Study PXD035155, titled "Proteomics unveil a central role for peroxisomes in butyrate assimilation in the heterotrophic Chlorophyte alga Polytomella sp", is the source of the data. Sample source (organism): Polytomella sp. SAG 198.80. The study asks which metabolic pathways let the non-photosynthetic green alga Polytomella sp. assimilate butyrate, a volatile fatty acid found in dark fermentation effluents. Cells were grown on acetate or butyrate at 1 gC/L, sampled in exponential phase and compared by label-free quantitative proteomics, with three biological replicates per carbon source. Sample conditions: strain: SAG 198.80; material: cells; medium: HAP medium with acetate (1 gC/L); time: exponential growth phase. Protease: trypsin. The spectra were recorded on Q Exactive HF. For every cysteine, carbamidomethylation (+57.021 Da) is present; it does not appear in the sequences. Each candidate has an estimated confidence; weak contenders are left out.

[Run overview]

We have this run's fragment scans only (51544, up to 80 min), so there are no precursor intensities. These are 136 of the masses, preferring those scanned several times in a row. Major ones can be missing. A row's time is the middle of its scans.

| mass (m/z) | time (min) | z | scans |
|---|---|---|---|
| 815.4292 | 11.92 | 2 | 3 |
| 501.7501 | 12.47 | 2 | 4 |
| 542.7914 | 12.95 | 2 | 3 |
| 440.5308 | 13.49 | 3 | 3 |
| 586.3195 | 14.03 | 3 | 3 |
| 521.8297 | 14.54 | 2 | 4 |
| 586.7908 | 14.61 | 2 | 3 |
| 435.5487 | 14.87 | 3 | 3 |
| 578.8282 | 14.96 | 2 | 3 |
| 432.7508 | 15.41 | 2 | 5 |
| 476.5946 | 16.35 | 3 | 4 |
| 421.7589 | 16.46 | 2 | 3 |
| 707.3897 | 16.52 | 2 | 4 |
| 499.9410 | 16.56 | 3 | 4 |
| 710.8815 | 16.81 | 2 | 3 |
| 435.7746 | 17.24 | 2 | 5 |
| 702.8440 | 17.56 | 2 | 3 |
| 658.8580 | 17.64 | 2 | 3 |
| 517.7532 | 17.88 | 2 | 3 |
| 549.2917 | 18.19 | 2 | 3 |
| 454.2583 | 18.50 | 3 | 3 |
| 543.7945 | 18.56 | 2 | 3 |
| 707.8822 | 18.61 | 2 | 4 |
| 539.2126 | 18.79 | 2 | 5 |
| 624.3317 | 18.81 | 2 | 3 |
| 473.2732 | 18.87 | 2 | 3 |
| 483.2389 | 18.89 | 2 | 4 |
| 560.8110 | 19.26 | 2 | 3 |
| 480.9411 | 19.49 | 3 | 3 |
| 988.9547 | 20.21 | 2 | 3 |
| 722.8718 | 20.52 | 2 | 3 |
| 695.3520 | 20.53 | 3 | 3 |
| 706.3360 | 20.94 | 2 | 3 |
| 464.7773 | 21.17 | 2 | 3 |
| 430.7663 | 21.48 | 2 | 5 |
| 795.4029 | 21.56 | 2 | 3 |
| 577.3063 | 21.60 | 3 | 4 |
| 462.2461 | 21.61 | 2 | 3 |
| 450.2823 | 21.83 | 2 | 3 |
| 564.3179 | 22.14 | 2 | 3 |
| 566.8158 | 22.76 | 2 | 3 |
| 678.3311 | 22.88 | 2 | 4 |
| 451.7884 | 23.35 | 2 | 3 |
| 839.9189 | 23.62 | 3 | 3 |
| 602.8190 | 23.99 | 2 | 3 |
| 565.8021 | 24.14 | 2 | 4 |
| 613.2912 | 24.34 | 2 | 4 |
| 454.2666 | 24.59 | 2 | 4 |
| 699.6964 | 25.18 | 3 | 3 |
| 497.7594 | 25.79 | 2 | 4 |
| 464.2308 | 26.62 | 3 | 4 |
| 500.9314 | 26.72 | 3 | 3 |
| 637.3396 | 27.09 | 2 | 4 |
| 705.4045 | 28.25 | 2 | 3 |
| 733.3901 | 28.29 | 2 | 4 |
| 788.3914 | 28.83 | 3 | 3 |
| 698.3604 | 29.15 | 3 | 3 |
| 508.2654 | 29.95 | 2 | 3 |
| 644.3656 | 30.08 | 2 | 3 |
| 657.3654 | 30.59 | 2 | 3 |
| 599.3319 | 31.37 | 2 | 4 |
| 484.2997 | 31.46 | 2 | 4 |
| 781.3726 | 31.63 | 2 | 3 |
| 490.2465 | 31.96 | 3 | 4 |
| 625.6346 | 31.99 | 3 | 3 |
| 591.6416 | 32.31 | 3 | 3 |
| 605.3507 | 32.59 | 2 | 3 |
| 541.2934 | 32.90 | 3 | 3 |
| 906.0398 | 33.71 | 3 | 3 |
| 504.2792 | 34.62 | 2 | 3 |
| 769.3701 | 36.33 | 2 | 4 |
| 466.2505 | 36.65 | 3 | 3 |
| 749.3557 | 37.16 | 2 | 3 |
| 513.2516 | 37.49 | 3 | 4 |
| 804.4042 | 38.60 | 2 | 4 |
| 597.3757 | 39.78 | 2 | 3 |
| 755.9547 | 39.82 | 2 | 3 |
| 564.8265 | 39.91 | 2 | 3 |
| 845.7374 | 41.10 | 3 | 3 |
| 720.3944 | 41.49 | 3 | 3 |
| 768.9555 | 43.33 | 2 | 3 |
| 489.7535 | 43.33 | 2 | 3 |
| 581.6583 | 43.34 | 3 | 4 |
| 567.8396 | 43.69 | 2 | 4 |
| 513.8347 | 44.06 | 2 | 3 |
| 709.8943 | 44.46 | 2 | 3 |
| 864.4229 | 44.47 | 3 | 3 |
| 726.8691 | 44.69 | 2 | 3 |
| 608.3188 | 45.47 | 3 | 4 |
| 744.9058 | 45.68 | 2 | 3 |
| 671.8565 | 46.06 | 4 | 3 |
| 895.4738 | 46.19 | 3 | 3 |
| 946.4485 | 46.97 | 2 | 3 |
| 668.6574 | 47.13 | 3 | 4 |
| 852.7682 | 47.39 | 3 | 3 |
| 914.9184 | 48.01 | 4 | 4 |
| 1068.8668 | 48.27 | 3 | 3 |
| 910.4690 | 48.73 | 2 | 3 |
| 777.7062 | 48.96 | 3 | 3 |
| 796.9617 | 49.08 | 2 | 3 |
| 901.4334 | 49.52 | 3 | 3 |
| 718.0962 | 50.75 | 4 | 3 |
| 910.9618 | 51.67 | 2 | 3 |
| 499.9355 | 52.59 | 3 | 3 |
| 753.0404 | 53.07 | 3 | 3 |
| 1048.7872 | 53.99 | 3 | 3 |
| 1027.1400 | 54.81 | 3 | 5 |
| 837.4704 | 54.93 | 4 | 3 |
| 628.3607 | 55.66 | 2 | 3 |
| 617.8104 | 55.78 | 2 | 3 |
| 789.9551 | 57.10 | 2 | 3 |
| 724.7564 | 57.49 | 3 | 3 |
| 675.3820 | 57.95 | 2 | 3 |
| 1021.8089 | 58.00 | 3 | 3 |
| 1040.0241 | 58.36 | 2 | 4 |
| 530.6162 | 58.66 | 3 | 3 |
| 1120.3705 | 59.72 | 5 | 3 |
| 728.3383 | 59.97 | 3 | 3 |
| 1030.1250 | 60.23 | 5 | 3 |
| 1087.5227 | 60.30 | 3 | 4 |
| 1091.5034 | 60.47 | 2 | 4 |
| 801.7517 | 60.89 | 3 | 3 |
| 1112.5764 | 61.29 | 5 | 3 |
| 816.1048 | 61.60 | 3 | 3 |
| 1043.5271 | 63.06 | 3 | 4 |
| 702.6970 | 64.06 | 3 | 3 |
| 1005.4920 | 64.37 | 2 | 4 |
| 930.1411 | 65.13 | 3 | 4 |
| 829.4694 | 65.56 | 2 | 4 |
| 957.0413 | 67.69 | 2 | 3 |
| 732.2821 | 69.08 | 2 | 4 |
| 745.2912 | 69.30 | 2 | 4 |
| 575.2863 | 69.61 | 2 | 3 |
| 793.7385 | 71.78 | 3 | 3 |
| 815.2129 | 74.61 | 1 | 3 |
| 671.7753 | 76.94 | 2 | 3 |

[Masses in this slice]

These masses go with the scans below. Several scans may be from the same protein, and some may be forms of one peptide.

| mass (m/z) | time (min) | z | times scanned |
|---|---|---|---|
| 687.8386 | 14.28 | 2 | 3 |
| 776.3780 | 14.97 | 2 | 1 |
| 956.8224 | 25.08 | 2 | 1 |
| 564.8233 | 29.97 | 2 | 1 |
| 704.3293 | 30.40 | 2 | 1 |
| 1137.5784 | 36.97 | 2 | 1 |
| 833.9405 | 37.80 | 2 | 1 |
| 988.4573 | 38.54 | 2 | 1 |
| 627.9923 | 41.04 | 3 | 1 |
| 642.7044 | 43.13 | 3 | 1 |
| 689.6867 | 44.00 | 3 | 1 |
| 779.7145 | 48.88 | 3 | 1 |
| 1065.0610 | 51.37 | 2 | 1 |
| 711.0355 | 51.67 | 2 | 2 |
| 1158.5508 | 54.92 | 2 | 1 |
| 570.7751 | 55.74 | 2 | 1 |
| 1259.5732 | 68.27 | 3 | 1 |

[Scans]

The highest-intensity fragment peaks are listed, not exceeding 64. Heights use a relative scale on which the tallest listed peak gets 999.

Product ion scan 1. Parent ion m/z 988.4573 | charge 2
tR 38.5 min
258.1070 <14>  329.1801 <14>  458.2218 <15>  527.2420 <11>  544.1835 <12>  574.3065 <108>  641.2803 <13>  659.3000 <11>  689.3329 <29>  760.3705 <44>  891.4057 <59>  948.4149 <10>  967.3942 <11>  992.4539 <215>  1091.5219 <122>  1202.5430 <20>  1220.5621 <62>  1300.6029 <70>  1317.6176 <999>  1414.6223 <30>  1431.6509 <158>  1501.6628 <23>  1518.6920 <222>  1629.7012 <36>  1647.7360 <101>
Peak identities: 574.31 y4, 689.33 y5, 760.37 y6, 891.41 y7, 992.45 y8, 1091.52 y9, 1220.56 y10, 1317.62 y11, 1431.65 y12, 1518.69 y13, 1647.74 y14, 329.18 b3, 458.22 b4, 659.30 b6, 1202.54 y10-18, 1300.60 y11-17, 1414.62 y12-17, 1501.66 y13-17, 527.24 b5-18, 641.28 b6-18, 258.11 internal-QE
Possible identities: {"SLQESNPEVTMADWVNR": "firm"}
Source protein: Uncharacterized protein (PPAR00522_LOCUS3456, A0A7S0UNC4, Polytomella parva)

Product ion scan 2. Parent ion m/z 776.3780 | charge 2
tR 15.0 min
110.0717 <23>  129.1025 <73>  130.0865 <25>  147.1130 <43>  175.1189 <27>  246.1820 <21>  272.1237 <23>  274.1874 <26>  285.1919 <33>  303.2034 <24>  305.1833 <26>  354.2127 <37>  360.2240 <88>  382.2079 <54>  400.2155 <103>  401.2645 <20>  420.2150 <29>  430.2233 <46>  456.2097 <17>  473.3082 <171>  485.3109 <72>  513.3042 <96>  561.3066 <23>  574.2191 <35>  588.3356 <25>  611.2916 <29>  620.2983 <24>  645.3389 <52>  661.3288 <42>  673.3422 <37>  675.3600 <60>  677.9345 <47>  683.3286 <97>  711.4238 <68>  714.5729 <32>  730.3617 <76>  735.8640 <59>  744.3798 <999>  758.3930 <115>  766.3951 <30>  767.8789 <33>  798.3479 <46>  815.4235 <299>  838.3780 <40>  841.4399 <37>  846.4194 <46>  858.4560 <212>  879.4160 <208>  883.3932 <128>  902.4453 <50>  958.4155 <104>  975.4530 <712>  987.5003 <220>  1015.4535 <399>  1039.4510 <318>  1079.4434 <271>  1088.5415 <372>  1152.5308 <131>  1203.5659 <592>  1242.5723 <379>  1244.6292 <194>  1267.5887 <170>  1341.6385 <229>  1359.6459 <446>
Peak identities: 147.11 y1, 246.18 y2, 303.20 y3, 360.22 y4, 473.31 y5, 588.34 y6, 675.36 y7, 879.42 y9, 1039.45 y10, 1152.53 y11, 1267.59 y12, 285.19 b3, 400.22 b4, 513.30 b5, 673.34 b6, 730.36 b7, 1079.44 b10, 129.10 y1-18, 130.09 y1-17, 815.42 y9-64, 975.45 y10-64, 1088.54 y11-64, 1203.57 y12-64, 382.21 b4-18, 1015.45 b10-64, 1242.57 b13-64, 1341.64 b14-64, 485.31 a5, 645.34 a6, 744.38 precursor-64^2, 767.88 precursor-17^2, 272.12 internal-GVD
Possible identities: {"KGVDICGM[Oxidation]SDLGGVK": "firm"}
Source protein: Uncharacterized protein (PPAR00522_LOCUS3456, A0A7S0UNC4, Polytomella parva)

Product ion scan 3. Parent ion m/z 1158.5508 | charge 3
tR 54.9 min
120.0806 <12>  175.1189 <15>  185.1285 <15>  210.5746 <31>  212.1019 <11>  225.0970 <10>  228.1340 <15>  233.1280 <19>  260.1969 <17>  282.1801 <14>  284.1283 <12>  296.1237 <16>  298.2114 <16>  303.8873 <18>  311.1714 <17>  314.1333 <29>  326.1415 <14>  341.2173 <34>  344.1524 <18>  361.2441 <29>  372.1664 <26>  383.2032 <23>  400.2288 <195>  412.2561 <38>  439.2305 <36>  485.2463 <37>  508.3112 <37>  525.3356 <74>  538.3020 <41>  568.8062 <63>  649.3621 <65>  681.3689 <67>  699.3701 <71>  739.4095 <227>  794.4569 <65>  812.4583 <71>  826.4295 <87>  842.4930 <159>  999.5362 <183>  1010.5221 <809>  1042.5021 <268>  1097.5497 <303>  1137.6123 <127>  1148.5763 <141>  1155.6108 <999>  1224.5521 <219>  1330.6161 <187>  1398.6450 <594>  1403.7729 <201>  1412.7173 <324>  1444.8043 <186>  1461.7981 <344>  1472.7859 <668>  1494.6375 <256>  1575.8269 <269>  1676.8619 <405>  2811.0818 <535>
Peak identities: 175.12 y1, 400.23 y3, 739.41 y6, 826.43 y7, 1010.52 y9, 1097.55 y10, 1398.65 y13, 225.10 b2, 372.17 b3, 485.25 b4, 699.37 b6, 812.46 b7, 1042.50 b9, 1155.61 b10, 383.20 y3-17, 681.37 b6-18, 794.46 b7-18, 1137.61 b10-18, 296.12 internal-PTD-18, 314.13 internal-PTD, 120.08 imm F
Possible identities: {"SHFLTLLDDIPTDFAGSSSADDASPSSPLEPQR": "good"}
Source protein: Ubiquitinyl hydrolase 1 (PPAR00522_LOCUS19986, A0A7S0VK95, Polytomella parva)

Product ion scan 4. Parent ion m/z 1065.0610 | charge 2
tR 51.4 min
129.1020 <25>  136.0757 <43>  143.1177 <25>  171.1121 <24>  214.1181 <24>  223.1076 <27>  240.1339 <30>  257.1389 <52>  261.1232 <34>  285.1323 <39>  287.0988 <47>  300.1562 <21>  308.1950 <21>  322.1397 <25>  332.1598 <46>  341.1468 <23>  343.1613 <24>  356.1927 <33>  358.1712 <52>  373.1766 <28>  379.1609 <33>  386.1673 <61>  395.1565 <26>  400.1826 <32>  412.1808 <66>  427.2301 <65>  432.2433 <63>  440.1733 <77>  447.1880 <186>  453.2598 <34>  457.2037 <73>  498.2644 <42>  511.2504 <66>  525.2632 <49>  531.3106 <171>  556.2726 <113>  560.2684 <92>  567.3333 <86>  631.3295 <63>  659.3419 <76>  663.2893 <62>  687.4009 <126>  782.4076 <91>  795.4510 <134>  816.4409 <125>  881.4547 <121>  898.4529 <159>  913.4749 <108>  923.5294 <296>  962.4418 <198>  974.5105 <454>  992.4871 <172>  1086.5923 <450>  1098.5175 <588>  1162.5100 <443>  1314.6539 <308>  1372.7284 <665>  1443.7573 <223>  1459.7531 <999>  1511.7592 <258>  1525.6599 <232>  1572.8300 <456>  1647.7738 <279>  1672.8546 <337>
Peak identities: 432.24 y4, 531.31 y5, 687.40 y7, 816.44 y8, 974.51 y10, 1372.73 y14, 1459.75 y15, 1572.83 y16, 287.10 b3, 386.17 b4, 457.20 b5, 556.27 b6, 129.10 y1-18, 440.17 b5-17, 358.17 a4, 400.18 internal-DNVA
Possible identities: {"GDNVAVISGDLISAEGVVEGVK with an M+1 precursor": "firm"}
Source protein: KOW domain-containing protein (PPAR00522_LOCUS4964, A0A7S0UT54, Polytomella parva)

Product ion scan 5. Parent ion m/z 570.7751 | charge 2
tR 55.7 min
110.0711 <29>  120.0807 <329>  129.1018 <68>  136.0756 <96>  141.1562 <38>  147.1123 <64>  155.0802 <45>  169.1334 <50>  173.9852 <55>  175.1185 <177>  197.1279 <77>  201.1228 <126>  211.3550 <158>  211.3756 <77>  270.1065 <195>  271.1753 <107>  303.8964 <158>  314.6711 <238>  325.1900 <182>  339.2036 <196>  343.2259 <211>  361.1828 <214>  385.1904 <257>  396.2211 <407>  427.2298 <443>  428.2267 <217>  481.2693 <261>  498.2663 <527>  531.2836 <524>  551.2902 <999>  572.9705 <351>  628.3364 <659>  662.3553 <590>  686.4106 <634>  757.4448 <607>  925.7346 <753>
Peak identities: no ion series assigned
Possible identities: none found

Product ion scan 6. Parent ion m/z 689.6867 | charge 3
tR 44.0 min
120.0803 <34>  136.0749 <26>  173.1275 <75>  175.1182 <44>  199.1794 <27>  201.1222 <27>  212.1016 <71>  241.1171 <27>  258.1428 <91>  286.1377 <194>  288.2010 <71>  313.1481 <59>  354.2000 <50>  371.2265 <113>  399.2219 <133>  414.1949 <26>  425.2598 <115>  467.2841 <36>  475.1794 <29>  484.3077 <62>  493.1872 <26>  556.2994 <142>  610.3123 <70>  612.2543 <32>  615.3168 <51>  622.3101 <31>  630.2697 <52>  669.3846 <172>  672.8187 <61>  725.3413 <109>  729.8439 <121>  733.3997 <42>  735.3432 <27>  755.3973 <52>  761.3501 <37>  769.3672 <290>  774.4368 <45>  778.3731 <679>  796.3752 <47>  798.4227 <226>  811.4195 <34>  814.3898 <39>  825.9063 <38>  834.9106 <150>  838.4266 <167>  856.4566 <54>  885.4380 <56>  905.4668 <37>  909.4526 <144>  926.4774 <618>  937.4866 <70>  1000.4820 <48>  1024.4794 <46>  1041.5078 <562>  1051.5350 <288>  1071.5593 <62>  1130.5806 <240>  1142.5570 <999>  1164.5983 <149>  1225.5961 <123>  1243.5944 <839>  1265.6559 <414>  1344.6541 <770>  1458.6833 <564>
Peak identities: no ion series assigned
Possible identities: no confident match

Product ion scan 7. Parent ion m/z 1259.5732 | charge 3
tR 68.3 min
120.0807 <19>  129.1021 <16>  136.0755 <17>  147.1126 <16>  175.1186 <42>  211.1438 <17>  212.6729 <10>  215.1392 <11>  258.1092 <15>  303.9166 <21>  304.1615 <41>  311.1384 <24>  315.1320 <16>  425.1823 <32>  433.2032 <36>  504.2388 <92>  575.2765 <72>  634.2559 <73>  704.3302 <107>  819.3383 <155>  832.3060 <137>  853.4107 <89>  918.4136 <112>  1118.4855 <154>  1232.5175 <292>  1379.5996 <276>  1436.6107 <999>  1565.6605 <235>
Peak identities: 175.12 y1, 304.16 y2, 433.20 y3, 504.24 y4, 575.28 y5, 704.33 y6, 819.34 y7, 918.41 y8, 1118.49 y10, 1232.52 y11, 1379.60 y12, 1436.61 y13, 1565.66 y14, 311.14 b2, 425.18 b3, 853.41 b7, 258.11 internal-DAA, 120.08 imm F, 136.08 imm Y
Possible identities: {"YFNVSLETCDGSLELLDAALEGFNAEVDEAAEER": "good"}
Source protein: Uncharacterized protein (PPAR00522_LOCUS3456, A0A7S0UNC4, Polytomella parva)

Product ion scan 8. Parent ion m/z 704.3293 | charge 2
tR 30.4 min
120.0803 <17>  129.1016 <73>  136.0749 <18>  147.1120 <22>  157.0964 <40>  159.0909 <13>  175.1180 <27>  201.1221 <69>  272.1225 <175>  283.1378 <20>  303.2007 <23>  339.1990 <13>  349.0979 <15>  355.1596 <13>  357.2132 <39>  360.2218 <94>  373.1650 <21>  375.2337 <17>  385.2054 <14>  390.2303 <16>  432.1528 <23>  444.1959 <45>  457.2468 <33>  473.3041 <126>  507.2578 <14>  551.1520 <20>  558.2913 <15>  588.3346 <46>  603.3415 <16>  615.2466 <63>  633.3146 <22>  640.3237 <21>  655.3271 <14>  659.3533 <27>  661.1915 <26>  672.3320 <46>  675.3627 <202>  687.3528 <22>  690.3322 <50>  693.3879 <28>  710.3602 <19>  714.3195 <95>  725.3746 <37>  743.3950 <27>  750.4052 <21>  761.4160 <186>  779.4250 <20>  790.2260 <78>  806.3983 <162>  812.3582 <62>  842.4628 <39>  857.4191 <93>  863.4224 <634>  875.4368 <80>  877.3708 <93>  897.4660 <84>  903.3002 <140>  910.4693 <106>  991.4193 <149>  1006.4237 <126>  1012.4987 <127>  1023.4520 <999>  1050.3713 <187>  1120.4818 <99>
Compared with scan 2, this peptide measures about 144.10 Da lighter. The peaks in common include that scan's y1, y3, y4, y5, y6 and y7.
Peak identities: 147.11 y1, 303.20 y3, 360.22 y4, 473.30 y5, 588.33 y6, 675.36 y7, 806.40 y8, 863.42 y9, 1023.45 y10, 157.10 b2, 272.12 b3, 385.21 b4, 1006.42 y10-17, 129.10 a2, 357.21 a4, 349.10 internal-CGM
Possible identities: {"GVDICGMSDLGGVK": "firm"}
Source protein: Uncharacterized protein (PPAR00522_LOCUS3456, A0A7S0UNC4, Polytomella parva)

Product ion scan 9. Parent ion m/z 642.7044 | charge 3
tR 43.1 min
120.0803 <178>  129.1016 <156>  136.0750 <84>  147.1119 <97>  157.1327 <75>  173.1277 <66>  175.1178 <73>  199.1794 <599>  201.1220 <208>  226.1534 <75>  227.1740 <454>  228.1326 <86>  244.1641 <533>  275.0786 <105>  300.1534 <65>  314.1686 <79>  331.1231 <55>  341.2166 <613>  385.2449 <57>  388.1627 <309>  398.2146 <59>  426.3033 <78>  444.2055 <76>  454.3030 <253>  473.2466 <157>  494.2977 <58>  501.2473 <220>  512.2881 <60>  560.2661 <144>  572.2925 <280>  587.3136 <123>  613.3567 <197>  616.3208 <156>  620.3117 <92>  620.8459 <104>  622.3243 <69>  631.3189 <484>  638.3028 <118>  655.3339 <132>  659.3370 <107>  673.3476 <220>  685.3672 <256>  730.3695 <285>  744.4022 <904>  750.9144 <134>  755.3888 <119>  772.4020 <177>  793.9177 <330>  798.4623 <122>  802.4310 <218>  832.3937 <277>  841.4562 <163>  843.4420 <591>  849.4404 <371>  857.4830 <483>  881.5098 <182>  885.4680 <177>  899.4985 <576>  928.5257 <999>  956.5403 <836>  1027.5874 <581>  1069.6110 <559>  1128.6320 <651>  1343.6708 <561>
Peak identities: 147.11 y1, 244.16 y2, 631.32 y5, 744.40 y6, 857.48 y7, 928.53 y8, 1027.59 y9, 1128.63 y10, 793.92 y15^2, 227.17 b2, 798.46 b8, 1069.61 b11, 129.10 y1-18, 226.15 y2-18, 841.46 y16-18^2, 881.51 b9-18, 199.18 a2, 173.13 internal-LS-28, 201.12 internal-LS, 228.13 internal-NI, 275.08 internal-CN, 331.12 internal-SAGD, 388.16 internal-LCN, 501.25 internal-ILCN
Possible identities: {"LLLSAGDKTVAILCNIPK": "firm"}
Source protein: Uncharacterized protein (PPAR00522_LOCUS3456, A0A7S0UNC4, Polytomella parva)

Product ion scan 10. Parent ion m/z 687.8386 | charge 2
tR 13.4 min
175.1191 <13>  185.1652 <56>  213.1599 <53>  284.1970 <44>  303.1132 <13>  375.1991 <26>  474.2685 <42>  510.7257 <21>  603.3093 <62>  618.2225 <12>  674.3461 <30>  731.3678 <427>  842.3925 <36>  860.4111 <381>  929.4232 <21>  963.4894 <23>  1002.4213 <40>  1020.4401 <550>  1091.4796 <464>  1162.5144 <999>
Peak identities: 175.12 y1, 375.20 y3, 474.27 y4, 603.31 y5, 674.35 y6, 731.37 y7, 860.41 y8, 1020.44 y9, 510.73 y9^2, 1091.48 y10, 1162.51 y11, 213.16 b2, 284.20 b3, 185.17 a2, 303.11 internal-AAC
Possible identities: {"LVAACEGAEVAER": "firm"}
Source protein: Uncharacterized protein (PPAR00522_LOCUS3456, A0A7S0UNC4, Polytomella parva)

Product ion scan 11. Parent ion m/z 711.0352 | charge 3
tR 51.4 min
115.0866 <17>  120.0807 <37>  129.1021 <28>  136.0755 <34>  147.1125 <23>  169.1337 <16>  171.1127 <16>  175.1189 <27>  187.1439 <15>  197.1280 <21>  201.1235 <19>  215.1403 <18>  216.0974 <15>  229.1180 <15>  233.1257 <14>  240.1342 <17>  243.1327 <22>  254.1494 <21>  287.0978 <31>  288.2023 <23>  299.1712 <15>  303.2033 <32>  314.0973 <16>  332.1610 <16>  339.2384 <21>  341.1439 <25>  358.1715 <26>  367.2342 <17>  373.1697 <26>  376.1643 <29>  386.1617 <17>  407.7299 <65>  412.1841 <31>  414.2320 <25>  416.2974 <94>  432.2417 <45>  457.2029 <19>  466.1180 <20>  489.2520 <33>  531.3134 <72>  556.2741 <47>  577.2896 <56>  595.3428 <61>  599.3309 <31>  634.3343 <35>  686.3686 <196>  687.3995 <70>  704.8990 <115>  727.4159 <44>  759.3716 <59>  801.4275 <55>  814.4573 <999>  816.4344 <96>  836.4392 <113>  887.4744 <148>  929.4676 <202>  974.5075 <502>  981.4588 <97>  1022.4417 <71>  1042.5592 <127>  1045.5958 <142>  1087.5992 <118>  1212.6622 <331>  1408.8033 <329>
Peak identities: 147.11 y1, 303.20 y3, 432.24 y4, 531.31 y5, 687.40 y7, 816.43 y8, 887.47 y9, 974.51 y10, 1087.60 y11, 287.10 b3, 386.16 b4, 457.20 b5, 556.27 b6, 129.10 y1-18, 414.23 y4-18, 358.17 a4, 373.17 internal-ISGD
Possible identities: {"GDNVAVISGDLISAEGVVEGVK with an M+3 precursor": "firm"}
Source protein: KOW domain-containing protein (PPAR00522_LOCUS4964, A0A7S0UT54, Polytomella parva)

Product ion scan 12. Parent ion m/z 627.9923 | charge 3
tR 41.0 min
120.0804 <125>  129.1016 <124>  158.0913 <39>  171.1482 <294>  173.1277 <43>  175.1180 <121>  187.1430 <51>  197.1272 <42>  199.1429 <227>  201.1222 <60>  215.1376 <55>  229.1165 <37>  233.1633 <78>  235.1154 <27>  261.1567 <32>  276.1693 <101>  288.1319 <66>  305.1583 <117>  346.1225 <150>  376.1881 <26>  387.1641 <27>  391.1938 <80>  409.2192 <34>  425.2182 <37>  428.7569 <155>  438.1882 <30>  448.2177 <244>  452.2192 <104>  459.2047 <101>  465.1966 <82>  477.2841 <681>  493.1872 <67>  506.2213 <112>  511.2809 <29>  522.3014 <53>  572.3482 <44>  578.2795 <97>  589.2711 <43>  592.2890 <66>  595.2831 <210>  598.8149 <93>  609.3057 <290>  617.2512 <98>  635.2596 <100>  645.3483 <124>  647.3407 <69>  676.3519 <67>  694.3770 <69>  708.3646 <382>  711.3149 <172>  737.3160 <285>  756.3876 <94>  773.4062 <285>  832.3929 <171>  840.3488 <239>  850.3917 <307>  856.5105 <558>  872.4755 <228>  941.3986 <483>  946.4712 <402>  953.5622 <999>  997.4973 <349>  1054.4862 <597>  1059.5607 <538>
Peak identities: 175.12 y1, 645.35 y5, 946.47 y8, 1059.56 y9, 598.81 y10^2, 647.34 y11^2, 261.16 b2, 376.19 b3, 158.09 y1-17, 756.39 y6-18, 233.16 a2, 120.08 imm F
Possible identities: {"FLDVNPHLTAEELIDR": "good"}
Source protein: PAP-associated domain-containing protein (PPAR00522_LOCUS11949, A0A7S0V5T9, Polytomella parva)

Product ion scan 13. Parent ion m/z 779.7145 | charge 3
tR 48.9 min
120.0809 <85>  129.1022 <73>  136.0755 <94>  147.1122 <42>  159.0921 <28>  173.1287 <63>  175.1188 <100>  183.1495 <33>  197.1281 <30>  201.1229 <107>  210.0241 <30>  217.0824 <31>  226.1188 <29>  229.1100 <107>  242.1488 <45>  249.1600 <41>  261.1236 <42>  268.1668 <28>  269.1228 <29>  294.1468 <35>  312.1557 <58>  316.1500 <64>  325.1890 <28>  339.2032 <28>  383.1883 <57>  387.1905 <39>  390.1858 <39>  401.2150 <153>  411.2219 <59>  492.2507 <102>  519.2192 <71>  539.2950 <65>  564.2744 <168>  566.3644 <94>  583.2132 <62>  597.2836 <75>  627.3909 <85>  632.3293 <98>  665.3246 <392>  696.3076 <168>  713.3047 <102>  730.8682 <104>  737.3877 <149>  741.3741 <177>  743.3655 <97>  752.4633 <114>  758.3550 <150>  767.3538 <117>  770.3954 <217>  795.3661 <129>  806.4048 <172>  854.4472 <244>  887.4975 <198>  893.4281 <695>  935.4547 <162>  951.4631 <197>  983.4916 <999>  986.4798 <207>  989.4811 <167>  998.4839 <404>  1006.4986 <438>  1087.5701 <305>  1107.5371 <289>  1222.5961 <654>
Peak identities: 175.12 y1, 401.22 y3, 564.27 y4, 665.32 y5, 893.43 y7, 1222.60 y10, 539.30 b5, 741.37 b7, 854.45 b8, 983.49 b9, 492.25 b9^2, 989.48 y8-17, 217.08 internal-SE, 261.12 internal-YP, 268.17 internal-PGL, 136.08 imm Y
Possible identities: {"RPGLDMALEMSELDLTYPER with an M+1 precursor": "firm"}
Source protein: Glucose-6-phosphate 1-dehydrogenase (PPAR00522_LOCUS2443, A0A7S0ULJ0, Polytomella parva)

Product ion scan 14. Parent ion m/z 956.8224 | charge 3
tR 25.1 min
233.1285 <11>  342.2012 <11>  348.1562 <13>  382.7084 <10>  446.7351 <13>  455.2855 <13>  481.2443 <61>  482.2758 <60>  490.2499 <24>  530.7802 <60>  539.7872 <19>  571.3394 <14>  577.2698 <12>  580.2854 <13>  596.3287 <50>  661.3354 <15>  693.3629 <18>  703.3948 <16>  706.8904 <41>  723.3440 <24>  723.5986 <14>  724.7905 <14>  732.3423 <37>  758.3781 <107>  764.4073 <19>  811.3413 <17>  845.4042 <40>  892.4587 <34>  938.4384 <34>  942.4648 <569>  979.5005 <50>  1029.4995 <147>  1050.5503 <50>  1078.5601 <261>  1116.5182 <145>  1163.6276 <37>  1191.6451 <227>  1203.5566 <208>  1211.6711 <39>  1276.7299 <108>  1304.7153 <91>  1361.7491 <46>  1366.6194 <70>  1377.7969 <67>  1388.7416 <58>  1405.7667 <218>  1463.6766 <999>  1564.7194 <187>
Peak identities: 661.34 y6, 758.38 y7, 845.40 y8, 942.46 y9, 1029.50 y10, 1116.52 y11, 1203.56 y12, 1366.62 y13, 1463.68 y14, 732.34 y14^2, 1564.72 y15, 482.28 b4, 693.36 b6, 764.41 b7, 382.71 b7^2, 892.46 b8, 446.74 b8^2, 979.50 b9, 490.25 b9^2, 1078.56 b10, 539.79 b10^2, 1191.65 b11, 596.33 b11^2, 1304.72 b12, 1405.77 b13, 703.39 b13^2, 723.34 y14-18^2, 233.13 b4-17^2, 481.24 b9-18^2, 530.78 b10-18^2, 1388.74 b13-17, 1276.73 a12, 348.16 internal-PYS
Possible identities: {"LRPDPNAQSVILTPYSSSPSPSSSQPR": "firm"}
Source protein: Ubiquitinyl hydrolase 1 (PPAR00522_LOCUS19986, A0A7S0VK95, Polytomella parva)

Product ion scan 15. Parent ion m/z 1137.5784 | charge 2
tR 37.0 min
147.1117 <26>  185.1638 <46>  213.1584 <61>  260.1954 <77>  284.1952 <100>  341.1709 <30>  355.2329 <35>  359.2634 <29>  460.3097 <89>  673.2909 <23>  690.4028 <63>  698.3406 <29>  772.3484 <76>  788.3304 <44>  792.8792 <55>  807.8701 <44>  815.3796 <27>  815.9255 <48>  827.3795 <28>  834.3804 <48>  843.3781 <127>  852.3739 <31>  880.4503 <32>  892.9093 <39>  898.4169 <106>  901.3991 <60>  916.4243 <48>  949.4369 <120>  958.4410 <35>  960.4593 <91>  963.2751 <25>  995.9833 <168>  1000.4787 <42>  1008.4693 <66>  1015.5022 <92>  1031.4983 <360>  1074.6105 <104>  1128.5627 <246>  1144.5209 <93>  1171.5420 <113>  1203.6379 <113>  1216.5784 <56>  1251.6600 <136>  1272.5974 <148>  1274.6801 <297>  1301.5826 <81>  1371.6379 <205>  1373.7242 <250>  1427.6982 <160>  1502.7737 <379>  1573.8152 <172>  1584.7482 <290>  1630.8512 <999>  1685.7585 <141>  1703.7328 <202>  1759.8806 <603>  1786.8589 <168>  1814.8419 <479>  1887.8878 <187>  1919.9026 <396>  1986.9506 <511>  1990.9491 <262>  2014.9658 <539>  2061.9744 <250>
Against scan 10, this peptide measures about 899.48 Da heavier. The peaks in common include that scan's b2 and b3. Moved by the same mass: scan 10's y1 to 1074.61 (y9 here), y3 to 1274.68 (y11 here), y4 to 1373.72 (y12 here), y5 to 1502.77 (y13 here), y6 to 1573.82 (y14 here).
Peak identities: 147.11 y1, 260.20 y2, 359.26 y3, 460.31 y4, 690.40 y6, 1074.61 y9, 1203.64 y10, 1274.68 y11, 1373.72 y12, 1502.77 y13, 1573.82 y14, 1630.85 y15, 815.93 y15^2, 1759.88 y16, 880.45 y16^2, 1919.90 y17, 960.46 y17^2, 1990.95 y18, 995.98 y18^2, 2061.97 y19, 1031.50 y19^2, 213.16 b2, 284.20 b3, 355.23 b4, 772.35 b8, 901.40 b9, 1000.48 b10, 1584.75 b15, 792.88 b15^2, 1814.84 b17, 958.44 b18^2, 2014.97 b19, 949.44 b18-18^2, 185.16 a2, 1786.86 a17, 1986.95 a19, 1128.56 precursor-18^2
Possible identities: {"LVAACEGAEVAERVETETVIK": "firm"}
Source protein: Uncharacterized protein (PPAR00522_LOCUS3456, A0A7S0UNC4, Polytomella parva)

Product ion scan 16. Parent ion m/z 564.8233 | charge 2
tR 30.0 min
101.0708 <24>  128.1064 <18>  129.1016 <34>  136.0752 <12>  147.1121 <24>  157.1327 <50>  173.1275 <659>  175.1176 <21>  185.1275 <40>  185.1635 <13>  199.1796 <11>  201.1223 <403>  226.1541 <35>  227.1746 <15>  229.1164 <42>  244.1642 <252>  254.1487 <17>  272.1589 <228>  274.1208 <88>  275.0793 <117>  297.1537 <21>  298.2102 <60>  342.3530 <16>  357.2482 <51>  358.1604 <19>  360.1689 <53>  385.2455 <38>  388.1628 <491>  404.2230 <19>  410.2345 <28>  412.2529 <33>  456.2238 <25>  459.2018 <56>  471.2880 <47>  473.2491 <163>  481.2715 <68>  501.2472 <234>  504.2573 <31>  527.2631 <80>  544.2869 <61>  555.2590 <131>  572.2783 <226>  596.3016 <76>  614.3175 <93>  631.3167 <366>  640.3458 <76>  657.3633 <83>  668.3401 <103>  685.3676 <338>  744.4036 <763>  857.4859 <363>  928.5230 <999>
Relative to scan 9, the neutral mass is about 797.46 Da lighter. Recurring here: that scan's y1, y2, y5, y6, y7 and y8. Moved by the same mass: that scan's b11 to 272.16 (b3 here).
Peak identities: 147.11 y1, 244.16 y2, 357.25 y3, 471.29 y4, 631.32 y5, 744.40 y6, 857.49 y7, 928.52 y8, 201.12 b2, 272.16 b3, 385.25 b4, 129.10 y1-18, 226.15 y2-18, 254.15 b3-18, 640.35 b6-18, 173.13 a2, 157.13 internal-AI-28, 185.13 internal-AI, 199.18 internal-IL-28, 227.17 internal-IL, 274.12 internal-LC, 275.08 internal-CN, 298.21 internal-AIL, 388.16 internal-LCN, 501.25 internal-ILCN
Possible identities: {"TVAILCNIPK": "firm"}
Source protein: Uncharacterized protein (PPAR00522_LOCUS3456, A0A7S0UNC4, Polytomella parva)

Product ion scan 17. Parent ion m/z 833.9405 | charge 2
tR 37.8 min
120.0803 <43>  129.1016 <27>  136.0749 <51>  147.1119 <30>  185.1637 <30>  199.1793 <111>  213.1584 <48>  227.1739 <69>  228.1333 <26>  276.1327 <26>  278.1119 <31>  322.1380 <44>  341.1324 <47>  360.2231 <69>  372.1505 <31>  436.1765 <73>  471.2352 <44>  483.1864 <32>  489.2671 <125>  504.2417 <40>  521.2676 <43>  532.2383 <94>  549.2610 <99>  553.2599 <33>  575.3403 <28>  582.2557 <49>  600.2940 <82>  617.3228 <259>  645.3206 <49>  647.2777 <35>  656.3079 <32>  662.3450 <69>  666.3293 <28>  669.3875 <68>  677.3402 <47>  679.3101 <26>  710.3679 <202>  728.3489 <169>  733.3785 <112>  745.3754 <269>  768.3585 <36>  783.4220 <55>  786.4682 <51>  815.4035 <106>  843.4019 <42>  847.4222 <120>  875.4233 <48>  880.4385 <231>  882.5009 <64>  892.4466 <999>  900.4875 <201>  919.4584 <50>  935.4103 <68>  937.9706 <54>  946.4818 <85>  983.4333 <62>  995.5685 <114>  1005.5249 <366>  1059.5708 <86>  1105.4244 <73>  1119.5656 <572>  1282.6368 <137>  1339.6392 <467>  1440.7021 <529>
Peak identities: 147.11 y1, 360.22 y3, 489.27 y4, 617.32 y5, 745.38 y6, 892.45 y7, 1005.52 y8, 1119.57 y9, 1282.64 y10, 1339.64 y11, 1440.70 y12, 227.17 b2, 662.35 b6, 129.10 y1-18, 600.29 y5-17, 728.35 y6-17, 875.42 y7-17, 645.32 b6-17, 199.18 a2, 228.13 internal-NI, 276.13 internal-FQ, 278.11 internal-YN, 322.14 internal-TGY, 372.15 internal-QEN, 436.18 internal-TGYN, 120.08 imm F, 136.07 imm Y
Possible identities: {"ILTGYNIFQQENVK": "firm"}
Source protein: Uncharacterized protein (PPAR00522_LOCUS8810, A0A7S0YEU9, Polytomella parva)

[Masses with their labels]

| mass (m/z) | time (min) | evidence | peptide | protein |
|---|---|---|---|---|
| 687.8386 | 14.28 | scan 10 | LVAACEGAEVAER | Uncharacterized protein (A0A7S0UNC4) |
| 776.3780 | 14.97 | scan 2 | KGVDICGM[Oxidation]SDLGGVK | Uncharacterized protein (A0A7S0UNC4) |
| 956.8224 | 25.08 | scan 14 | LRPDPNAQSVILTPYSSSPSPSSSQPR | Ubiquitinyl hydrolase 1 (A0A7S0VK95) |
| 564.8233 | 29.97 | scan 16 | TVAILCNIPK | Uncharacterized protein (A0A7S0UNC4) |
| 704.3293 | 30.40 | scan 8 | GVDICGMSDLGGVK | Uncharacterized protein (A0A7S0UNC4) |
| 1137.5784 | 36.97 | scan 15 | LVAACEGAEVAERVETETVIK | Uncharacterized protein (A0A7S0UNC4) |
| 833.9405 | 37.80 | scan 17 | ILTGYNIFQQENVK | Uncharacterized protein (A0A7S0YEU9) |
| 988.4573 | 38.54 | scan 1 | SLQESNPEVTMADWVNR | Uncharacterized protein (A0A7S0UNC4) |
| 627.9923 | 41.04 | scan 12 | FLDVNPHLTAEELIDR | PAP-associated domain-containing protein (A0A7S0V5T9) |
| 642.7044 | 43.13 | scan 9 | LLLSAGDKTVAILCNIPK | Uncharacterized protein (A0A7S0UNC4) |
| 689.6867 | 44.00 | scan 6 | no label | - |
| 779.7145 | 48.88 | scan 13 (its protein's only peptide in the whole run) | RPGLDMALEMSELDLTYPER with an M+1 precursor | Glucose-6-phosphate 1-dehydrogenase (A0A7S0ULJ0) (rests on one peptide) |
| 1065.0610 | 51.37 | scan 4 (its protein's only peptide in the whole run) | GDNVAVISGDLISAEGVVEGVK with an M+1 precursor | KOW domain-containing protein (A0A7S0UT54) (rests on one peptide) |
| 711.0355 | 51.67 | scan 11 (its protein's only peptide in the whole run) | GDNVAVISGDLISAEGVVEGVK with an M+3 precursor | KOW domain-containing protein (A0A7S0UT54) (rests on one peptide) |
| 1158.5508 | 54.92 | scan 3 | SHFLTLLDDIPTDFAGSSSADDASPSSPLEPQR | Ubiquitinyl hydrolase 1 (A0A7S0VK95) |
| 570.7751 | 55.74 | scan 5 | no label | - |
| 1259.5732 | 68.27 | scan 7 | YFNVSLETCDGSLELLDAALEGFNAEVDEAAEER | Uncharacterized protein (A0A7S0UNC4) |

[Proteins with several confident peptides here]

- Scans 1, 2, 7, 8, 9, 10, 15 and 16: 8 peptides of Uncharacterized protein (PPAR00522_LOCUS3456, A0A7S0UNC4, Polytomella parva). These scans cover residues 17-65 and 75-130 of its 184 residues.
- Scans 3 and 14: 2 peptides of Ubiquitinyl hydrolase 1 (PPAR00522_LOCUS19986, A0A7S0VK95, Polytomella parva). These scans cover residues 110-142 and 513-539 of its 649 residues.